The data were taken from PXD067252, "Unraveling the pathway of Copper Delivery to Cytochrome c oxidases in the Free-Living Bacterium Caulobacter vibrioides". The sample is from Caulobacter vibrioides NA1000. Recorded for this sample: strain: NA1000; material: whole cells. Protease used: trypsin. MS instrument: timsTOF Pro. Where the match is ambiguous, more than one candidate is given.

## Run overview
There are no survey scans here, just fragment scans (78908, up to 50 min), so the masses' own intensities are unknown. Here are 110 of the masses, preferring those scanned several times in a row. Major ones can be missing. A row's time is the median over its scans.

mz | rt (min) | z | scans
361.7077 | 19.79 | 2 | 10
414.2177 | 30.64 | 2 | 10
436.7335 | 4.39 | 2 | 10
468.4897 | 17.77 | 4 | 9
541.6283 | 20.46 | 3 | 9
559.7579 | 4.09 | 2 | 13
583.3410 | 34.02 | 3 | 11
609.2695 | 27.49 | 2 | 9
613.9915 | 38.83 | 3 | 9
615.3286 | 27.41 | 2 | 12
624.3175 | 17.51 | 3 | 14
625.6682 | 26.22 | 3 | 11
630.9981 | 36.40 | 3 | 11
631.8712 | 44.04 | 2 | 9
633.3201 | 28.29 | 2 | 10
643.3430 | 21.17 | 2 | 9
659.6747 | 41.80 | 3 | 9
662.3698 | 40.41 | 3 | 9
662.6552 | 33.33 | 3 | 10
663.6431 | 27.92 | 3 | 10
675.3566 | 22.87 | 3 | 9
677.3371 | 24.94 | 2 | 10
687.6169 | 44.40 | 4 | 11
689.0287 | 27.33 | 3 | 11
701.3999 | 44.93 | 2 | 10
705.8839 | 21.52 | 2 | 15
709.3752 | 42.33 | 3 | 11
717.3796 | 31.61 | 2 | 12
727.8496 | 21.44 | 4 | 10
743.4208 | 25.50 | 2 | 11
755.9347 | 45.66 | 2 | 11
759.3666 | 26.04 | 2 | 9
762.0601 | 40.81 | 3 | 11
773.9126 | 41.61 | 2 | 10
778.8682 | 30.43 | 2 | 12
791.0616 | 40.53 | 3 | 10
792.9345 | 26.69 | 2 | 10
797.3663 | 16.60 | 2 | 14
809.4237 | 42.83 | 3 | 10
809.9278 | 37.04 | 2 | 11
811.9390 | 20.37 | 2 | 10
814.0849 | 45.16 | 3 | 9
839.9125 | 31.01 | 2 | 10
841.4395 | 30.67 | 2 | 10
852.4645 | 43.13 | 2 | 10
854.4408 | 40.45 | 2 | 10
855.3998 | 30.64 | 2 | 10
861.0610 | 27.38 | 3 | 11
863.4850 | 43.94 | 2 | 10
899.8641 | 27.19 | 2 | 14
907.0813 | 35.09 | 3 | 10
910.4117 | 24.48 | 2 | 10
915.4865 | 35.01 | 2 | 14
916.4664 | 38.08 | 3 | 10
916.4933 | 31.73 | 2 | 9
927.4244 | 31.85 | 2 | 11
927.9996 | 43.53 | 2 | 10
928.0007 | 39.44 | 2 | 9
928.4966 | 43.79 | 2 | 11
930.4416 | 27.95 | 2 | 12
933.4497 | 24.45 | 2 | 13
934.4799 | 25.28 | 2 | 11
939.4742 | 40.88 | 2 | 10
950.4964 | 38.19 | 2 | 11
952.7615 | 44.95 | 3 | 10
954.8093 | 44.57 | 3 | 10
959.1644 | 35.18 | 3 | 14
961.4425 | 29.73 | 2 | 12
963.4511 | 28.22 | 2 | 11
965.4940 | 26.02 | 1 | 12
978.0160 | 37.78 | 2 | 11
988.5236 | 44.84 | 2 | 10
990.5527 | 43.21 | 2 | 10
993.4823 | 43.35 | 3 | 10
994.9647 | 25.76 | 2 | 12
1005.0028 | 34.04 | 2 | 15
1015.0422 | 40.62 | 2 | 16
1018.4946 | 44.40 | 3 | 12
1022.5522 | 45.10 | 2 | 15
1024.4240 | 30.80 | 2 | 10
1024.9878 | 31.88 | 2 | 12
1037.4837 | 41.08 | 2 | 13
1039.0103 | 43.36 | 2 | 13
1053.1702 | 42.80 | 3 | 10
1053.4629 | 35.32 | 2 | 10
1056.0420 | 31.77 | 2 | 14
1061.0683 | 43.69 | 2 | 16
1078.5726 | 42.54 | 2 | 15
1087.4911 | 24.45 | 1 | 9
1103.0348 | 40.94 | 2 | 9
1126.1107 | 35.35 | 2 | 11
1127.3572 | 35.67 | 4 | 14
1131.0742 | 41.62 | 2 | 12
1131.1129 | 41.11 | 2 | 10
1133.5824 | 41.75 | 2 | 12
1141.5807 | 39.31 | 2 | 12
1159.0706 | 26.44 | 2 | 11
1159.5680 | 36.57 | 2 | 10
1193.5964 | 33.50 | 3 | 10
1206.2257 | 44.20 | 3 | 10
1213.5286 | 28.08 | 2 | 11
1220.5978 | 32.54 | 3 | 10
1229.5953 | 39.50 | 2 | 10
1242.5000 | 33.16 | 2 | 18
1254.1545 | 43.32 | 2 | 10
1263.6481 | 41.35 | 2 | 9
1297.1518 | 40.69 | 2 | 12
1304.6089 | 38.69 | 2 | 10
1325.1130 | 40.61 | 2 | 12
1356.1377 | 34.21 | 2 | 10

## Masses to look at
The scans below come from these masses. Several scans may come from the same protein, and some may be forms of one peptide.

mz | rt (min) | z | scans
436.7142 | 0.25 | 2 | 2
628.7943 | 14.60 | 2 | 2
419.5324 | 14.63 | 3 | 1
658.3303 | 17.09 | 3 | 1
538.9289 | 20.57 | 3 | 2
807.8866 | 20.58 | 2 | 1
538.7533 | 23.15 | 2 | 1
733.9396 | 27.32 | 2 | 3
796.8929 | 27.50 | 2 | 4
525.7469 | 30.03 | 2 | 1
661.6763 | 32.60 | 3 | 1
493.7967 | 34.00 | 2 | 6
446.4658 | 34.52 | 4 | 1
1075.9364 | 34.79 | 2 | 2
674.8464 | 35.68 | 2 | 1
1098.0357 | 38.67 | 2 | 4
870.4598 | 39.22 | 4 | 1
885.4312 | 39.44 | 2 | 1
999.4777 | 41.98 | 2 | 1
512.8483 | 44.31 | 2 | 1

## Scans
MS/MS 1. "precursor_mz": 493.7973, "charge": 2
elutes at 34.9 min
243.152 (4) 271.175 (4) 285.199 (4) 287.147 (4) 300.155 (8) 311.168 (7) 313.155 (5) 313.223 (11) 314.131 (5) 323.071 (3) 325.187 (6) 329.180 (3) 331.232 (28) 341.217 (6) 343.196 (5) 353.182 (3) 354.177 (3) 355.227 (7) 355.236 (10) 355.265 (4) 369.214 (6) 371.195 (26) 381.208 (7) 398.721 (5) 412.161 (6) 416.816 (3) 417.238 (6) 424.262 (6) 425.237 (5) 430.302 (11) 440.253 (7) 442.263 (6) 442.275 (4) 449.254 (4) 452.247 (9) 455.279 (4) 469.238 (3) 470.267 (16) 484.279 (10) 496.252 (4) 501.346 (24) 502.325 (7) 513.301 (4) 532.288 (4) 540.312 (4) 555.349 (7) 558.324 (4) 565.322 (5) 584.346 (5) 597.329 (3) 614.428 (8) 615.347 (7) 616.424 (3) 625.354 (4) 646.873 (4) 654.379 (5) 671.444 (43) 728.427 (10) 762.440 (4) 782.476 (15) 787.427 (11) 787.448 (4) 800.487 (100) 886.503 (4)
Fragment matches: {"y3 +LAK": 331.232, "y4 +V": 430.302, "y5 +A": 501.346, "y6 +L": 614.428, "y7 +G": 671.444, "y8 +E": 800.487, "y3-H2O": 313.223, "y8-H2O": 782.476, "internal EGL": 300.155, "internal GLAV": 341.217, "internal AVLA": 355.236, "internal EGLA": 371.195}
Peptide call: SVEGLAVLAK (prob. 0.99)
From: DUF599 domain-containing protein (CCNA_01070, A0A0H3C5G8)

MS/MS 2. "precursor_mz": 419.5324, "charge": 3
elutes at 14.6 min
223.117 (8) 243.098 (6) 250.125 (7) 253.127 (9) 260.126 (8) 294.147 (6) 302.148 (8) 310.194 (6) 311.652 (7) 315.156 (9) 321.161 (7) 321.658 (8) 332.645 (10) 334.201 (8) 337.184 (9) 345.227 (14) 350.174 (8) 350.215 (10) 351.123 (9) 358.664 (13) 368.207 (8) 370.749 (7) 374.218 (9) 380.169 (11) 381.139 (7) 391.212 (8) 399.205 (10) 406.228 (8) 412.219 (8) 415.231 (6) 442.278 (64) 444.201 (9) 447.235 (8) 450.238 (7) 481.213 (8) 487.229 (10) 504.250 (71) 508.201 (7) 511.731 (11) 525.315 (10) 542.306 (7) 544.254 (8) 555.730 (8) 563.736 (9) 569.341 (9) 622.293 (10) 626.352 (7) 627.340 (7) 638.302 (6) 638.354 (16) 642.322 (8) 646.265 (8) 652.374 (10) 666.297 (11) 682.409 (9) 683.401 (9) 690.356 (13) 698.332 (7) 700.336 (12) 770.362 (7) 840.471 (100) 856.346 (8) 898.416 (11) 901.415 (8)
Fragment matches: {"y5": 447.235, "y6 +G": 504.250, "y7^2 +H": 321.161, "y8 +G": 698.332, "y10 +EA": 898.416, "y3-NH3": 302.148, "y6-NH3": 487.229, "y12-NH3^2": 563.736}
Peptide call: INMEAGHGGASGR (prob. 0.90)
From: Protease II PtrB (ptrB, A0A0H3C724)

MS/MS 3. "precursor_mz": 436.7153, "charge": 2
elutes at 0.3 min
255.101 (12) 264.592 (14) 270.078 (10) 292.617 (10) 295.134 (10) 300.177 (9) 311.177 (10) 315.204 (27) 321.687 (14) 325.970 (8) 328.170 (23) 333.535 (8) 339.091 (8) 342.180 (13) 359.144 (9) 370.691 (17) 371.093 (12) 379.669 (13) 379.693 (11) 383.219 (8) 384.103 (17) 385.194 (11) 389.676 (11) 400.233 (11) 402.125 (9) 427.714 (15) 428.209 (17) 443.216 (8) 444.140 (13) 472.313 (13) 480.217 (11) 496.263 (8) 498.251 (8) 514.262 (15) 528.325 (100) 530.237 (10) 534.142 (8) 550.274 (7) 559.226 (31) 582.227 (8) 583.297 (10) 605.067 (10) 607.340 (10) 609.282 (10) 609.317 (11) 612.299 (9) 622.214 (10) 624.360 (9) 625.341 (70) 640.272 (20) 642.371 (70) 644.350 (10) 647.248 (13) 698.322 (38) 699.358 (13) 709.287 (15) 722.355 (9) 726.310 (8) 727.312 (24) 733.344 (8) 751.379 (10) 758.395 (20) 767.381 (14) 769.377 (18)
Fragment matches: {"y3 +PAK": 315.204, "y5 +GR": 528.325, "y6 +N": 642.371, "y6^2": 321.687, "b4": 402.125, "b7 +RPA": 726.310, "y6-NH3": 625.341, "y7-NH3^2": 370.691, "b7-NH3": 709.287, "a7": 698.322, "p-H2O^2": 427.714, "p-NH3^2": 428.209, "internal NGR": 328.170}
Peptide call: DDNGRPAK (prob. 0.95)
From: Protease II PtrB (ptrB, A0A0H3C724)

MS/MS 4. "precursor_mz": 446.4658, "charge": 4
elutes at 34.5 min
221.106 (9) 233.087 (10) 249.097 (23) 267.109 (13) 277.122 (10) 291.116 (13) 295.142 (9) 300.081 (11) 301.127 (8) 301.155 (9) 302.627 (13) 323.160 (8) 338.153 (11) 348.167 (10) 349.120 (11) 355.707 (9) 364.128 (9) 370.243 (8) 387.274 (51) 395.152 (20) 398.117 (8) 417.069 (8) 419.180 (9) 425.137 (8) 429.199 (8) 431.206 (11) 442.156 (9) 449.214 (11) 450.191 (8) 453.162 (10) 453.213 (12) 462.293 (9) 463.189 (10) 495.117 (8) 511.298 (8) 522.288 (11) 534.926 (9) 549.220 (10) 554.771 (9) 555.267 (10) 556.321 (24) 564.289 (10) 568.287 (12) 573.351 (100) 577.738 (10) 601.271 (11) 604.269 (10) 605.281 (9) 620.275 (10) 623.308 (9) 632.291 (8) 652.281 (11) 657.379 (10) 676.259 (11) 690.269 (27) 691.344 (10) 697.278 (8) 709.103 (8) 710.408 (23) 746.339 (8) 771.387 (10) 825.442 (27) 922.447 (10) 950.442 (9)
Fragment matches: {"y3 +VIR": 387.274, "y4 +W": 573.351, "y5 +H": 710.408, "y5^2": 355.707, "y6 +D": 825.442, "y3-NH3": 370.243, "y4-NH3": 556.321, "y7-NH3": 922.447, "y8-NH3^2": 554.771, "y9-NH3^2": 623.308, "b10-NH3^2": 690.269}
Peptide call: YEVEHWNDHWVIR (prob. 0.90)
From: Protease II PtrB (ptrB, A0A0H3C724)

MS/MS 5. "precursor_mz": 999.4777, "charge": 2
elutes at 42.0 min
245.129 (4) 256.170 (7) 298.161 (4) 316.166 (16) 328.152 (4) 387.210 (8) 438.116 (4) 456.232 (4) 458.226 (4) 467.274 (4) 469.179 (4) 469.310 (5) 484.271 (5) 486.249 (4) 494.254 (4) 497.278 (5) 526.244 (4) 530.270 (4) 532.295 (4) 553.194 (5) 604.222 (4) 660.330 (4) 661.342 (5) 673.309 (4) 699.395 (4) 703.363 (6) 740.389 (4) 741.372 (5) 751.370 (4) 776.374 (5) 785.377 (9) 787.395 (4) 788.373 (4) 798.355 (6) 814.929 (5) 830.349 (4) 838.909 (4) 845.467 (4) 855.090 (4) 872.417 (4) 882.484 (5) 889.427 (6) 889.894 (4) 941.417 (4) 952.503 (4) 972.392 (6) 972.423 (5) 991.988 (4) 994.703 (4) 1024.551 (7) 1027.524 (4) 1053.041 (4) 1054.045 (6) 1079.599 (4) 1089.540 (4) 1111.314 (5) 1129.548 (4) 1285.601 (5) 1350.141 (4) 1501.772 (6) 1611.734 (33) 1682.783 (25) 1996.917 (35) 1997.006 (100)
Fragment matches: {"y6": 830.349, "y8 +AA": 972.423, "y14": 1611.734, "y15 +A": 1682.783, "b3 +AML": 316.166, "b4 +A": 387.210, "b8": 785.377, "y16-H2O^2": 889.427, "b3-H2O": 298.161, "internal PTE": 328.152, "internal M(ox)FEE": 553.194}
Peptide call: AMLAPTEALQAAM(ox)FEEMK (prob. 0.45); AMLAPTEALQAAMFEEM(ox)K (prob. 0.45)
These differ only in where the modification sits.
From: Protease II PtrB (ptrB, A0A0H3C724)

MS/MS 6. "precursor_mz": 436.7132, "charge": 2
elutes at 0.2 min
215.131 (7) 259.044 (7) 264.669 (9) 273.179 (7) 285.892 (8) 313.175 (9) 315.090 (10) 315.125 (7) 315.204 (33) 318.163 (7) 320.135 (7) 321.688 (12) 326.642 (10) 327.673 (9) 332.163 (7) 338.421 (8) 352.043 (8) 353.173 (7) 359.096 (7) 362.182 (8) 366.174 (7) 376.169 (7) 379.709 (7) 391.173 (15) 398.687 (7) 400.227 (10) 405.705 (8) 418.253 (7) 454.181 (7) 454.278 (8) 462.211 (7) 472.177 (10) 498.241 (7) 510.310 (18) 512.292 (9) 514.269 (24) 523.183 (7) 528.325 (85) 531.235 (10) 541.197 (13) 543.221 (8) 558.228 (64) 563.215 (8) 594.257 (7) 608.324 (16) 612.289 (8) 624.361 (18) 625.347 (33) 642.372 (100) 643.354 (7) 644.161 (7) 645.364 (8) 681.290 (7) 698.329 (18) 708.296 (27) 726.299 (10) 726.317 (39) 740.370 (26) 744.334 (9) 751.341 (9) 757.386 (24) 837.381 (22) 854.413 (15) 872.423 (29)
Same precursor as scan 3 and at about the same time. The peaks in common include that scan's b7, y3, y5, y6 and y6^2.
Fragment matches: {"y3 +PAK": 315.204, "y5 +GR": 528.325, "y5^2": 264.669, "y6 +N": 642.372, "y6^2": 321.688, "y7 +D": 757.386, "b5": 558.228, "b7 +PA": 726.317, "y4-NH3": 454.278, "y6-NH3": 625.347, "y6-NH3^2": 313.175, "y7-NH3": 740.370, "b5-NH3": 541.197, "b7-H2O": 708.296, "p": 872.423}
Peptide call: DDNGRPAK (prob. 0.99)
From: Protease II PtrB (ptrB, A0A0H3C724)

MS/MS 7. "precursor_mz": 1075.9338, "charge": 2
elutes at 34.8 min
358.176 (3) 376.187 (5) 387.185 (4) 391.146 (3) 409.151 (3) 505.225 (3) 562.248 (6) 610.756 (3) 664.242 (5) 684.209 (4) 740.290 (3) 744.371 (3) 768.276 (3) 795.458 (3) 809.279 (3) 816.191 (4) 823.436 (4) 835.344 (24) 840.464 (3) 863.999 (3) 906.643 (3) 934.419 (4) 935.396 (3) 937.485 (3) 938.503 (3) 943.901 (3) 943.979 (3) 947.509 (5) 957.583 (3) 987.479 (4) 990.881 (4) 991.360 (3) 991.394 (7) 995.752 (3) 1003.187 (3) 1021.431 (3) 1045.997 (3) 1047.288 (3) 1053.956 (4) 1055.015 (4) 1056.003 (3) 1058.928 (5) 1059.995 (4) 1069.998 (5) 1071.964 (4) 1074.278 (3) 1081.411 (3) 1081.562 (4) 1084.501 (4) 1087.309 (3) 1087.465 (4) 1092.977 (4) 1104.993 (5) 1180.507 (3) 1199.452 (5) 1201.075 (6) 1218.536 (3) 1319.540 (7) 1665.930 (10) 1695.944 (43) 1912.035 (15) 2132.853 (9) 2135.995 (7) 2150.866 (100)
Fragment matches: nothing assigned
Peptide call: unassigned

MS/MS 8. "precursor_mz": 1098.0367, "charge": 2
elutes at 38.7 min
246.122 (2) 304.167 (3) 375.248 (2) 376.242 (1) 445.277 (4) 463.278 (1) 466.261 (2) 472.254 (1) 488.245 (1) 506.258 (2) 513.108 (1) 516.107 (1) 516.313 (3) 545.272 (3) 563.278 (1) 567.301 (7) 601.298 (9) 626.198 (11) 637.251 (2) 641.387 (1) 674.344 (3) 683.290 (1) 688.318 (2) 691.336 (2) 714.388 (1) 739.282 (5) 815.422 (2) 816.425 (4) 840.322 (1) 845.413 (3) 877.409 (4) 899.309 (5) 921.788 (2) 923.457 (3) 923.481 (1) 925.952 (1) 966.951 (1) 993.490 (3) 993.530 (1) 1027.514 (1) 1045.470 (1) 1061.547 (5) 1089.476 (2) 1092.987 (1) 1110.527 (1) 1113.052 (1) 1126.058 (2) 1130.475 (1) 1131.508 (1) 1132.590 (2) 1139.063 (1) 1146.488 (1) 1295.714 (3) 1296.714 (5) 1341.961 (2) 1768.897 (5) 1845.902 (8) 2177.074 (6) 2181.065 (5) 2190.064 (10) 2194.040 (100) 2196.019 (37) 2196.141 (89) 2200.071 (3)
Fragment matches: {"y4": 445.277, "y5 +A": 516.313, "y10": 1061.547, "y11 +A": 1132.590, "y16^2": 845.413, "y18 +GV": 1845.902, "y18^2": 923.457, "b5": 506.258, "b6 +G": 563.278, "b7 +Q": 691.336, "b9 +GE": 877.409, "b5-H2O": 488.245, "b6-H2O": 545.272, "b10-H2O": 1045.470}
Peptide call: TTFGVGQGEWASTDEIAAQVK (prob. 0.90)
From: YceI/cytochrome b561 periplasmic protein (CCNA_03502, A0A0H3CF39)

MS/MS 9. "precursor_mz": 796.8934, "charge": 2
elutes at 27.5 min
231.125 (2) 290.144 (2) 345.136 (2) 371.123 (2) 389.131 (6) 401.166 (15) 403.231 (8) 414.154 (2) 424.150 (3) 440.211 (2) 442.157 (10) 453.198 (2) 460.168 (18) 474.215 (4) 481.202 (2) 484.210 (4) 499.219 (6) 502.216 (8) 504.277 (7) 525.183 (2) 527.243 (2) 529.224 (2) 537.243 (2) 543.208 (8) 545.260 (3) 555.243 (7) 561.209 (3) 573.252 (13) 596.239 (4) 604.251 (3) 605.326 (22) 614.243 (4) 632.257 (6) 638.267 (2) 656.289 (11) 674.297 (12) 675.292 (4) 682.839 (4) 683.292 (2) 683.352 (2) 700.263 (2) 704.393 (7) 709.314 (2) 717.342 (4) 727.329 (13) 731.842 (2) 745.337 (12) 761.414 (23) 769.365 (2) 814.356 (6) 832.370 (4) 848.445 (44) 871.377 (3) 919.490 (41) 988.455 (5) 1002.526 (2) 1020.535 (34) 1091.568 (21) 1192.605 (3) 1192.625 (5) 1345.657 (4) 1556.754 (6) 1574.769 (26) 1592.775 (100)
Fragment matches: {"y2 +DR": 290.144, "y3 +L": 403.231, "y4 +T": 504.277, "y5 +T": 605.326, "y6 +V": 704.393, "y7 +G": 761.414, "y8 +S": 848.445, "y9 +A": 919.490, "y10 +T": 1020.535, "y11 +A": 1091.568, "y12 +T": 1192.625, "y14^2 +GD": 682.839, "b4": 401.166, "b5 +T": 502.216, "b6 +A": 573.252, "b7 +T": 674.297, "b8 +A": 745.337, "b9 +S": 832.370, "b11 +GV": 988.455, "y10-H2O": 1002.526, "y15-NH3^2": 731.842, "b5-H2O": 484.210, "b6-H2O": 555.243, "b7-H2O": 656.289, "b8-H2O": 727.329, "b9-H2O": 814.356, "b10-H2O": 871.377, "a6": 545.260, "a8": 717.342, "p": 1592.775, "internal DGDT": 389.131}
Peptide call: IDGDTATASGVTTLDR (prob. 0.99)
From: YceI/cytochrome b561 periplasmic protein (CCNA_03502, A0A0H3CF39)

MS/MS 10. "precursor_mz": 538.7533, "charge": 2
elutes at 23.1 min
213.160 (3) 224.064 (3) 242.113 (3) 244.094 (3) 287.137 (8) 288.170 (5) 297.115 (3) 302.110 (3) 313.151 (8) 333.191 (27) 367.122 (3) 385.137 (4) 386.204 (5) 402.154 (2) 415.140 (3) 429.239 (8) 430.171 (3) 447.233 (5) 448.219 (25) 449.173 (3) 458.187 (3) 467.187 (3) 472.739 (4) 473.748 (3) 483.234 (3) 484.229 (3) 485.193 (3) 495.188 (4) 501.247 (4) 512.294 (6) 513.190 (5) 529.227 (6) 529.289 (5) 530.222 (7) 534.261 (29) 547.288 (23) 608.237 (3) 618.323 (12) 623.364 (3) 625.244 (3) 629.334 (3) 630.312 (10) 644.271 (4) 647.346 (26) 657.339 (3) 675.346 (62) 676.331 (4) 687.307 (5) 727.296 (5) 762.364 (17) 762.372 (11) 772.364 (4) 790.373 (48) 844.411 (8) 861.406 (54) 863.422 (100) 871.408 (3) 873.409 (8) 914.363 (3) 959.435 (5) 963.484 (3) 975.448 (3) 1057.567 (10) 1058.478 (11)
Fragment matches: {"y2 +WK": 333.191, "y3 +D": 448.219, "y4 +V": 547.288, "y5 +A": 618.323, "y6 +G": 675.346, "y7 +D": 790.373, "y8 +A": 861.406, "y9 +N": 975.448, "b3 +TNA": 287.137, "b6 +DGA": 530.222, "y6-H2O": 657.339, "y7-H2O": 772.364, "b4-NH3": 385.137, "b6-NH3": 513.190, "b8-NH3": 727.296, "internal ADG": 244.094}
Peptide call: TNADGAVDWK (prob. 0.99)
From: Protease II PtrB (ptrB, A0A0H3C724)
Further peaks fit a co-eluting peptide: LVTDISNASR (2+, m/z 538.29): b2 213.160, y4 447.233, y5 534.261, y6 647.346, y7 762.372, y8 863.422

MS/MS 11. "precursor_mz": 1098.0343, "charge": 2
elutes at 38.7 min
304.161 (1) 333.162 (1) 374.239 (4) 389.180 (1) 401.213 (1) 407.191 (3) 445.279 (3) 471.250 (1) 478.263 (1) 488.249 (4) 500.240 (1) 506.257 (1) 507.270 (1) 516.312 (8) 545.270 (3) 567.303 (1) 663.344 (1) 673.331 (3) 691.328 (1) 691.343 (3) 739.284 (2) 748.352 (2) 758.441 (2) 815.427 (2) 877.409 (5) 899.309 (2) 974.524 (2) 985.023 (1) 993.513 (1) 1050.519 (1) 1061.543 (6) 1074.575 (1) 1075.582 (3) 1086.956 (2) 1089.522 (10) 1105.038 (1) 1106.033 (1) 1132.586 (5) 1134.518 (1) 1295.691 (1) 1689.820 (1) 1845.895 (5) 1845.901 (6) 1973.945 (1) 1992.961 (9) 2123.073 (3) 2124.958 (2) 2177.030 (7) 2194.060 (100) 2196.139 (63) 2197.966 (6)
Same precursor as scan 8 and at about the same time. The peaks in common include that scan's b5, b7, b9, y4, y5, y10, y11 and y18.
Fragment matches: {"y3 +QVK": 374.239, "y4 +A": 445.279, "y5 +A": 516.312, "y7 +EI": 758.441, "y9 +TD": 974.524, "y10 +S": 1061.543, "y11 +A": 1132.586, "y16": 1689.820, "y18 +GV": 1845.895, "y19 +F": 1992.961, "b4": 407.191, "b5 +V": 506.257, "b7 +GQ": 691.343, "b8 +G": 748.352, "b9 +E": 877.409, "b11 +WA": 1134.518, "b4-H2O": 389.180, "b5-H2O": 488.249, "b6-H2O": 545.270, "b7-H2O": 673.331, "a5": 478.263, "a7": 663.344, "p-NH3^2": 1089.522}
Peptide call: TTFGVGQGEWASTDEIAAQVK (prob. 0.99)
From: YceI/cytochrome b561 periplasmic protein (CCNA_03502, A0A0H3CF39)

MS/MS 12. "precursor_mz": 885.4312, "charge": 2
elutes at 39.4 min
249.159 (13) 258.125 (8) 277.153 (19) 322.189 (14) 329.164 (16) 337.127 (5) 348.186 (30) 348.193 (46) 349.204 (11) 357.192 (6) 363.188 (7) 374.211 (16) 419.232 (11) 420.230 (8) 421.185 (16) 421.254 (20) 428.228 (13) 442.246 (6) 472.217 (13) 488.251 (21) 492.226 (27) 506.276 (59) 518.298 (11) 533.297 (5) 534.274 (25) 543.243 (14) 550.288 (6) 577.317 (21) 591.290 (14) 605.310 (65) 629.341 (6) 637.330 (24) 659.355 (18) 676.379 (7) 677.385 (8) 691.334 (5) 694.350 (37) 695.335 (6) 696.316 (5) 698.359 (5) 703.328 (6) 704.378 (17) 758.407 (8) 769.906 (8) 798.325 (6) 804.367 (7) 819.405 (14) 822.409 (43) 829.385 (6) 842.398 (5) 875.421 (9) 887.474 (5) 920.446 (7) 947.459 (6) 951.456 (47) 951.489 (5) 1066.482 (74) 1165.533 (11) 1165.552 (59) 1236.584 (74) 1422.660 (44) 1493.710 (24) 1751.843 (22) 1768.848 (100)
Fragment matches: {"y2 +FR": 322.189, "y3 +V": 421.254, "y5 +SE": 637.330, "y6 +G": 694.350, "y7 +Q": 822.409, "y8 +E": 951.456, "y9 +D": 1066.482, "y10 +V": 1165.552, "y11 +A": 1236.584, "y12 +W": 1422.660, "y13 +A": 1493.710, "b2 +LY": 277.153, "b3 +A": 348.193, "b4 +W": 534.274, "b5 +A": 605.310, "b6 +V": 704.378, "b7 +D": 819.405, "y12-NH3^2": 703.328, "a2": 249.159, "a4": 506.276, "a5": 577.317, "a6": 676.379, "internal AW": 258.125, "internal AWA": 329.164, "internal WAV": 357.192, "internal YAW": 421.185, "internal AWAV": 428.228, "internal WAVD": 472.217, "internal YAWA": 492.226}
Peptide call: LYAWAVDEQGSEVFR (prob. 0.99)
From: Protease II PtrB (ptrB, A0A0H3C724)

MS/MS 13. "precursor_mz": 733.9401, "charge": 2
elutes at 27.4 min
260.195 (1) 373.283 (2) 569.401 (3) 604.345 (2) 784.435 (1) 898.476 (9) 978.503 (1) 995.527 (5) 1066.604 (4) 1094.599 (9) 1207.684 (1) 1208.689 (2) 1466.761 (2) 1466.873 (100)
Fragment matches: {"y2 +LK": 260.195, "y3 +L": 373.283, "y5 +PV": 569.401, "b8": 784.435, "b9 +N": 898.476, "b10 +P": 995.527, "b11 +V": 1094.599, "b12 +L": 1207.684, "b12^2": 604.345, "b10-NH3": 978.503, "a11": 1066.604, "p": 1466.873}
Peptide call: LRPATTSGNPVLLK (prob. 0.90)
From: Protease II PtrB (ptrB, A0A0H3C724)

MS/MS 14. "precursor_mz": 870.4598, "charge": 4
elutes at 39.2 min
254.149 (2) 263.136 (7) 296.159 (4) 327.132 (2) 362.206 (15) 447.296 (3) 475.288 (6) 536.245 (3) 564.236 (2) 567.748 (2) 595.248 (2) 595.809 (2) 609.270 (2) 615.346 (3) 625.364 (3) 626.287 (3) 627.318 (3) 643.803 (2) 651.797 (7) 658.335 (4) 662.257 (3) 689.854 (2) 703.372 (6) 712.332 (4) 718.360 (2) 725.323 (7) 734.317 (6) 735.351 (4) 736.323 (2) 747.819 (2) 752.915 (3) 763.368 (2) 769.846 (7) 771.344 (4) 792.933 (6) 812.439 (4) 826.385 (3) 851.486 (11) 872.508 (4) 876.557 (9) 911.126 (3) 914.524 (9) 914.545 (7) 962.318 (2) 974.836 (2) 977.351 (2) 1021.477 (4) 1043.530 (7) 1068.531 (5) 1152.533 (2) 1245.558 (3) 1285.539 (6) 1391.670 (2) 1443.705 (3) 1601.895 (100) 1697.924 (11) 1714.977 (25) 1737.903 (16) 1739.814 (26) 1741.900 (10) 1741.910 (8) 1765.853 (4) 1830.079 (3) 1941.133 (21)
Fragment matches: {"y7": 851.486, "y14^2": 752.915, "y15 +P": 1601.895, "y16 +I": 1714.977, "y17^2 +L": 914.524, "y18 +L": 1941.133, "b2 +YV": 263.136, "b3 +V": 362.206, "b4 +I": 475.288, "b9": 1021.477, "y15-NH3^2": 792.933, "y16-NH3": 1697.924, "a4": 447.296}
Peptide call: YVVISC(cam)GNQETSEALLIPAANPTAKPVVFHPR (prob. 0.90)
From: Protease II PtrB (ptrB, A0A0H3C724)

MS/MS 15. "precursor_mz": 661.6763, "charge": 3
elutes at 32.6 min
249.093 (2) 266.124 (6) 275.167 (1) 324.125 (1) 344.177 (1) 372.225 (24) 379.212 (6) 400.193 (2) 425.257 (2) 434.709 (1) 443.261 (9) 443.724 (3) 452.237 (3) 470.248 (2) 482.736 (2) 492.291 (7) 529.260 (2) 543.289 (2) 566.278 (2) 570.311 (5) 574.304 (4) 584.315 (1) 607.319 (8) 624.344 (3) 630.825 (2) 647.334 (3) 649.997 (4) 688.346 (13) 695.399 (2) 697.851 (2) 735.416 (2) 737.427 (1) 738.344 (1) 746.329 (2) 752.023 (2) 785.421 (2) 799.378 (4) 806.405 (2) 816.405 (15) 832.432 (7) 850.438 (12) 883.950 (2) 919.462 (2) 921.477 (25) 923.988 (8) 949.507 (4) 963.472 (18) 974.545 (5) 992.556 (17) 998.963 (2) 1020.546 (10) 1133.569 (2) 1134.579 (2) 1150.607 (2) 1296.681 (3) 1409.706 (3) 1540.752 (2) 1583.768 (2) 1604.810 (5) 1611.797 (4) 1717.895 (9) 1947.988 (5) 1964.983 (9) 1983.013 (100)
Fragment matches: {"y4": 372.225, "y5 +A": 443.261, "y6 +M": 574.304, "y7 +N": 688.346, "y8 +Q": 816.405, "y9 +F": 963.472, "y11 +AV": 1133.569, "y15": 1604.810, "y16 +I": 1717.895, "b2 +HQ": 266.124, "b3 +I": 379.212, "b4 +L": 492.291, "b5 +D": 607.319, "b6 +K": 735.416, "b7 +D": 850.438, "b8 +A": 921.477, "b9 +V": 1020.546, "b10^2 +F": 584.315, "b12 +QN": 1409.706, "b13 +M": 1540.752, "b14 +A": 1611.797, "b14^2": 806.405, "y8-NH3": 799.378, "y8-NH3^2": 400.193, "b7-H2O": 832.432, "b8-H2O^2": 452.237, "a9": 992.556, "p": 1983.013, "y11 iso1": 1134.579}
Peptide call: HQILDKDAVFQNMAPGAK (prob. 0.99)
From: YceI/cytochrome b561 periplasmic protein (CCNA_03502, A0A0H3CF39)

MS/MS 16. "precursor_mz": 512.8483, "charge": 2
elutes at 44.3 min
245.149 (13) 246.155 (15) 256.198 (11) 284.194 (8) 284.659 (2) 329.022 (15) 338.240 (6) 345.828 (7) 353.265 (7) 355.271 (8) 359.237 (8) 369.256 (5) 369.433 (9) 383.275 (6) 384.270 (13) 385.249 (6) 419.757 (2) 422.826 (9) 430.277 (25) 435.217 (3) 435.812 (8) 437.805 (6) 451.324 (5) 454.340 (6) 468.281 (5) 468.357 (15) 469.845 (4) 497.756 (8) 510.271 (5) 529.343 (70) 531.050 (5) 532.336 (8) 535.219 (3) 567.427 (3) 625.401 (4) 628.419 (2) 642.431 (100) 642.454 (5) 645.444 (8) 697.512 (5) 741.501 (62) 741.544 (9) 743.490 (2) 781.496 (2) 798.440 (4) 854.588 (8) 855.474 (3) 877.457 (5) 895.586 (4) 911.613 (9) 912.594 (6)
Fragment matches: {"y2 +AR": 246.155, "y3 +L": 359.237, "y4 +A": 430.277, "y5 +V": 529.343, "y6 +L": 642.431, "y7 +V": 741.501, "y8 +L": 854.588, "y9 +G": 911.613, "b3 +LGL": 284.194, "y6-NH3": 625.401, "a3": 256.198}
Peptide call: LGLVLVALAR (prob. 0.99)
From: DUF599 domain-containing protein (CCNA_01070, A0A0H3C5G8)

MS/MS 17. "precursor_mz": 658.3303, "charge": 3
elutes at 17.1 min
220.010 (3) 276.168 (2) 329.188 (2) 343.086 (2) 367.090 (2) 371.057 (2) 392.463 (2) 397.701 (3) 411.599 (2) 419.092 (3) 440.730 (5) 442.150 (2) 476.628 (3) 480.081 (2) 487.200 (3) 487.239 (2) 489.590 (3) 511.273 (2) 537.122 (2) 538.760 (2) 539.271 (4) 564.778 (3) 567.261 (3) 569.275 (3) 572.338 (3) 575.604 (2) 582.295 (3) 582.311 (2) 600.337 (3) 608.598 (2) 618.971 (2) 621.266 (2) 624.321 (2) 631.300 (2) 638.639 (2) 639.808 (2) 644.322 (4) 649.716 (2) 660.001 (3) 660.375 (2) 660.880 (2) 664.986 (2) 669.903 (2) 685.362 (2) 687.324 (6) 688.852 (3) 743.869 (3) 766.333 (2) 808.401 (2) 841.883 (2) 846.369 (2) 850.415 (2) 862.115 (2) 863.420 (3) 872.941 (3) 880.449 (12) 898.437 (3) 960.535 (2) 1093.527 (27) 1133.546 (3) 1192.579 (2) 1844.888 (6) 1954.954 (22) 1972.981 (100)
Fragment matches: {"y2 +TR": 276.168, "y7": 880.449, "y7^2": 440.730, "y12^2": 687.324, "y13^2 +I": 743.869, "y14^2 +E": 808.401, "y16 +TQ": 1844.888, "b5": 600.337, "b10": 1093.527, "y7-NH3": 863.420, "b10-NH3^2": 538.760, "a5": 572.338, "p": 1972.981}
Peptide call: KTQEIPSGHDPSKYETR (prob. 0.90)
From: Protease II PtrB (ptrB, A0A0H3C724)

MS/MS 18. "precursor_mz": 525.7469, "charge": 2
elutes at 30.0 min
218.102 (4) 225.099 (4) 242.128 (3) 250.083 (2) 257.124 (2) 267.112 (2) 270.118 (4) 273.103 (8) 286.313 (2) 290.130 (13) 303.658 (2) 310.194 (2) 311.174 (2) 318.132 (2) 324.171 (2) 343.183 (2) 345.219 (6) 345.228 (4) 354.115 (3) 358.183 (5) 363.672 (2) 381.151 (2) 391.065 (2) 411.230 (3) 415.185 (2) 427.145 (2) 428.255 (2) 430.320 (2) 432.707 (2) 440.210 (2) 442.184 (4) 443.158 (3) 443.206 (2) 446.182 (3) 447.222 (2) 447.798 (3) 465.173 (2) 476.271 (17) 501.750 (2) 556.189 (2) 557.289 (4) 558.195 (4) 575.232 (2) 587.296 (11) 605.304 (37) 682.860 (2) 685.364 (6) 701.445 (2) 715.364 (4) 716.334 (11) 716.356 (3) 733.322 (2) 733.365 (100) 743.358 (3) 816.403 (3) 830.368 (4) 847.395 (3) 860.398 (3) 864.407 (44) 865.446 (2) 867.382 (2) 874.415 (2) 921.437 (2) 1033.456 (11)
Fragment matches: {"y3 +AVR": 345.228, "y4 +M": 476.271, "y5 +E": 605.304, "y6 +Q": 733.365, "y7 +M": 864.407, "y7^2": 432.707, "b2 +WM": 318.132, "b3 +Q": 446.182, "b4 +E": 575.232, "y5-H2O": 587.296, "y6-H2O": 715.364, "y6-NH3": 716.334, "y6-H2O^2": 358.183, "y7-NH3": 847.395, "b4-NH3": 558.195, "a2": 290.130}
Peptide call: WMQEMAVR (prob. 0.99)
From: DUF599 domain-containing protein (CCNA_01070, A0A0H3C5G8)

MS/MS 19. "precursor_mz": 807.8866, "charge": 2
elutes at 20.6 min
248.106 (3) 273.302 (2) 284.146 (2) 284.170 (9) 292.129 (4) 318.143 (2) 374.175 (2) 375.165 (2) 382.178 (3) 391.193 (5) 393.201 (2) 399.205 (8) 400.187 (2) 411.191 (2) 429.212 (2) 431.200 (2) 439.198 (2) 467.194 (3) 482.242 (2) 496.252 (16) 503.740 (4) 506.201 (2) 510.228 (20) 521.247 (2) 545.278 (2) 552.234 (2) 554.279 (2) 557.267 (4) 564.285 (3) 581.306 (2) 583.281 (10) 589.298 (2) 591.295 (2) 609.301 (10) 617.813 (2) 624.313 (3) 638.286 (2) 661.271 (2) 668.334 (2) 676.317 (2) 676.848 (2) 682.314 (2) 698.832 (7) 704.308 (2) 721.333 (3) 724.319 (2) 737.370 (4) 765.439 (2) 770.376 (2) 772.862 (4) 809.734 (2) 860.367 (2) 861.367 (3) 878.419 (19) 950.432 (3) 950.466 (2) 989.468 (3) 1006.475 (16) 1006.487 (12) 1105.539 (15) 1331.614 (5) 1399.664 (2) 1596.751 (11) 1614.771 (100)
Fragment matches: {"y2 +HK": 284.170, "y3 +D": 399.205, "y4 +P": 496.252, "y5 +S": 583.281, "y8 +ASH": 878.419, "y10 +GA": 1006.475, "y10^2": 503.740, "y11 +V": 1105.539, "y13^2 +YQ": 698.832, "b3 +AFY": 382.178, "b4 +Q": 510.228, "b5 +V": 609.301, "b7 +GA": 737.370, "b13": 1331.614, "y8-NH3^2": 431.200, "b5-H2O": 591.295, "a4": 482.242, "a5": 581.306, "p": 1614.771, "internal YQ": 292.129, "internal FYQ": 439.198}
Peptide call: AFYQVGAASHSPDHK (prob. 0.99)
From: Protease II PtrB (ptrB, A0A0H3C724)

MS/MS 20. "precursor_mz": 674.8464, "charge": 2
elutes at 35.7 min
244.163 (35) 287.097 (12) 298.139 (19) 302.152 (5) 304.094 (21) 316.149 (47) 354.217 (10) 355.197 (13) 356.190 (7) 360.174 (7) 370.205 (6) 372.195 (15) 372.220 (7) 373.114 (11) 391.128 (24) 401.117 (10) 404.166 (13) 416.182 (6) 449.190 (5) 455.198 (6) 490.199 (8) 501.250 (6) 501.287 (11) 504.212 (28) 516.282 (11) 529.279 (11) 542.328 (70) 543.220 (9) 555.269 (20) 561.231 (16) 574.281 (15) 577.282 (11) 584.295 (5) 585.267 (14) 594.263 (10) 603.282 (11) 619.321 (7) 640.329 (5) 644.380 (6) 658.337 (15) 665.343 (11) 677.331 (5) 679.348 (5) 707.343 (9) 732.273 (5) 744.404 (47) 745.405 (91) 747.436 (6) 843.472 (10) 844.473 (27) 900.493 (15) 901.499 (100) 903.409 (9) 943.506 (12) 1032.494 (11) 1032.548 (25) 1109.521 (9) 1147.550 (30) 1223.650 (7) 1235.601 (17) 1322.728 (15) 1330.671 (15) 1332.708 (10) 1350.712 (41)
Fragment matches: nothing assigned
Peptide call: not identified
Part of the spectrum fits: LSDMGVAMGLQPK (2+, m/z 673.84): b3 316.149, b5 504.212, y5 542.328, b6 603.282, y7 744.404, y8 843.472, y9 900.493

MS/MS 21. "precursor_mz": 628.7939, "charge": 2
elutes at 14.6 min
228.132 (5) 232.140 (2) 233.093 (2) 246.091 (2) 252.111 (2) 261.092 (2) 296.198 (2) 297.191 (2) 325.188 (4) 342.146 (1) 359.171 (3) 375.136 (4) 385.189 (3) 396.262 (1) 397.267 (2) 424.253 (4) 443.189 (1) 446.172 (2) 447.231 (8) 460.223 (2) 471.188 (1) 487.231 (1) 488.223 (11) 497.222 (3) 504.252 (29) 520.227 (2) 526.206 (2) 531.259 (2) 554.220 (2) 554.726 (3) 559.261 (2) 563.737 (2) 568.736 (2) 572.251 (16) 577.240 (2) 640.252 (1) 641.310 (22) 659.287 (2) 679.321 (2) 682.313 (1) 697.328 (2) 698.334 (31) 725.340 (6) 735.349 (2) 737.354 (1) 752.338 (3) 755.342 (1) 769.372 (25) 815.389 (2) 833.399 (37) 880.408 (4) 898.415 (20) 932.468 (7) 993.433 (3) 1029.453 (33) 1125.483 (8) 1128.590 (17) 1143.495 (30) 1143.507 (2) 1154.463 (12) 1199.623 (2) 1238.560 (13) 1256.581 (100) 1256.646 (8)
The same neutral mass as scan 2, in a different charge state and at about the same time. The peaks in common include that scan's y5, y6, y8 and y10.
Fragment matches: {"y2 +GR": 232.140, "y5 +GAS": 447.231, "y6 +G": 504.252, "y7 +H": 641.310, "y8 +G": 698.334, "y9 +A": 769.372, "y9^2": 385.189, "y10 +E": 898.415, "y11 +M": 1029.453, "y12 +N": 1143.495, "y12^2": 572.251, "b2 +IN": 228.132, "b3 +M": 359.171, "y6-NH3": 487.231, "y9-NH3": 752.338, "y10-H2O": 880.408, "y12-H2O": 1125.483, "y12-NH3^2": 563.737, "b3-NH3": 342.146, "b4-NH3": 471.188, "p": 1256.581, "internal ME-CO": 233.093, "internal NM": 246.091, "internal GHG": 252.111, "internal ME": 261.092, "internal NME": 375.136, "internal NMEA": 446.172}
Peptide call: INMEAGHGGASGR (prob. 0.99)
From: Protease II PtrB (ptrB, A0A0H3C724)
Further peaks fit a co-eluting peptide: GAPVVPTHAHDR (2+, m/z 628.83): b4 325.188, b5 424.253, y7 833.399, y8 932.468, y10 1128.590, y11 1199.623

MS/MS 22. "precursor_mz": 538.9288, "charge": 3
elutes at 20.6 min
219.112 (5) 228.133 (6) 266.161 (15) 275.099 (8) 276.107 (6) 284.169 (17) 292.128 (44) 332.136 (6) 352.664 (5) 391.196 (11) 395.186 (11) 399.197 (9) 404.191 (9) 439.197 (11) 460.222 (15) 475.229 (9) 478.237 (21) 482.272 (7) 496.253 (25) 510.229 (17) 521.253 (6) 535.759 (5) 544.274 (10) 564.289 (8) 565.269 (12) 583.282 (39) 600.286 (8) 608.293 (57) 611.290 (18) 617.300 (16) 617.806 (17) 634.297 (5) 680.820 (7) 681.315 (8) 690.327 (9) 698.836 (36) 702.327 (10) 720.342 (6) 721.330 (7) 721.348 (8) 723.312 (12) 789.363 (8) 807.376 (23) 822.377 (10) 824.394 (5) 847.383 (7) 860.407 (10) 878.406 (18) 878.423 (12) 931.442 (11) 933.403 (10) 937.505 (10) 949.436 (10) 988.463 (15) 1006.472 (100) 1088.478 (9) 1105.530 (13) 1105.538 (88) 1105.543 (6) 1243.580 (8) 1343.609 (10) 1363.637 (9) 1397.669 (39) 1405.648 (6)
Same neutral mass as scan 19, at another charge and at about the same time. Recurring here: that scan's y2, y3, y4, y5, y8, y10, y11 and y13^2.
Fragment matches: {"y2 +HK": 284.169, "y3 +D": 399.197, "y4 +P": 496.253, "y5 +S": 583.282, "y6 +H": 720.342, "y7 +S": 807.376, "y7^2": 404.191, "y8 +A": 878.406, "y9 +A": 949.436, "y9^2": 475.229, "y10 +G": 1006.472, "y11 +V": 1105.538, "y12^2 +Q": 617.300, "y13^2 +Y": 698.836, "b2 +AF": 219.112, "b4 +YQ": 510.229, "y2-H2O": 266.161, "y4-H2O": 478.237, "y5-H2O": 565.269, "y6-H2O": 702.327, "y7-H2O": 789.363, "y7-H2O^2": 395.186, "y8-H2O": 860.407, "y9-H2O": 931.442, "y10-H2O": 988.463, "y11-H2O^2": 544.274, "y12-H2O^2": 608.293, "y13-NH3^2": 690.327, "b12-NH3^2": 600.286, "internal QV": 228.133, "internal YQ": 292.128, "internal YQV": 391.196, "internal FYQ": 439.197, "y12^2 iso1": 617.806}
Peptide call: AFYQVGAASHSPDHK (prob. 0.99)
From: Protease II PtrB (ptrB, A0A0H3C724)

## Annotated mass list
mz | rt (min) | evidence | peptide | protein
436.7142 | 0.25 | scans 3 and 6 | DDNGRPAK | ptrB
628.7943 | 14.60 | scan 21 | INMEAGHGGASGR | ptrB
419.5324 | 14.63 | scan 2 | INMEAGHGGASGR | ptrB
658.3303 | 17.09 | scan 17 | KTQEIPSGHDPSKYETR | ptrB
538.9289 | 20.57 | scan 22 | AFYQVGAASHSPDHK | ptrB
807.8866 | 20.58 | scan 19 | AFYQVGAASHSPDHK | ptrB
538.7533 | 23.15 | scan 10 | TNADGAVDWK | ptrB
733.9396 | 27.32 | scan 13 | LRPATTSGNPVLLK | ptrB
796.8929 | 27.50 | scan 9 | IDGDTATASGVTTLDR | YceI/cytochrome b561 periplasmic protein (A0A0H3CF39)
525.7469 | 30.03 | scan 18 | WMQEMAVR | DUF599 domain-containing protein (A0A0H3C5G8)
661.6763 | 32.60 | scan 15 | HQILDKDAVFQNMAPGAK | YceI/cytochrome b561 periplasmic protein (A0A0H3CF39)
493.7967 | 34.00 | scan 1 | SVEGLAVLAK | DUF599 domain-containing protein (A0A0H3C5G8)
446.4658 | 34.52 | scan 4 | YEVEHWNDHWVIR | ptrB
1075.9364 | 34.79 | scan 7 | unassigned | -
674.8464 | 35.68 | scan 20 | unassigned | -
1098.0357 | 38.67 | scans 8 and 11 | TTFGVGQGEWASTDEIAAQVK | YceI/cytochrome b561 periplasmic protein (A0A0H3CF39)
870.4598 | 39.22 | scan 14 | YVVISC(cam)GNQETSEALLIPAANPTAKPVVFHPR | ptrB
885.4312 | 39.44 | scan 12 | LYAWAVDEQGSEVFR | ptrB
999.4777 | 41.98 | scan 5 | AMLAPTEALQAAM(ox)FEEMK (site uncertain) | ptrB
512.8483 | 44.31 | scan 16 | LGLVLVALAR | DUF599 domain-containing protein (A0A0H3C5G8)

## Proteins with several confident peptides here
- Scans 1, 16 and 18: 3 peptides of DUF599 domain-containing protein (CCNA_01070, A0A0H3C5G8). These scans cover residues 44-51, 95-104 and 114-123 of its 249 residues.
- Scans 2, 3, 4, 5, 6, 10, 12, 13, 14, 17, 19, 21 and 22: 10 peptides of Protease II PtrB (ptrB, A0A0H3C724). These scans cover residues 96-113, 169-198, 236-243, 279-310, 316-338, 447-463 and 679-705 of its 730 residues.
- Scans 8, 9, 11 and 15: 3 peptides of YceI/cytochrome b561 periplasmic protein (CCNA_03502, A0A0H3CF39). These scans cover residues 172-189 and 381-417 of its 427 residues.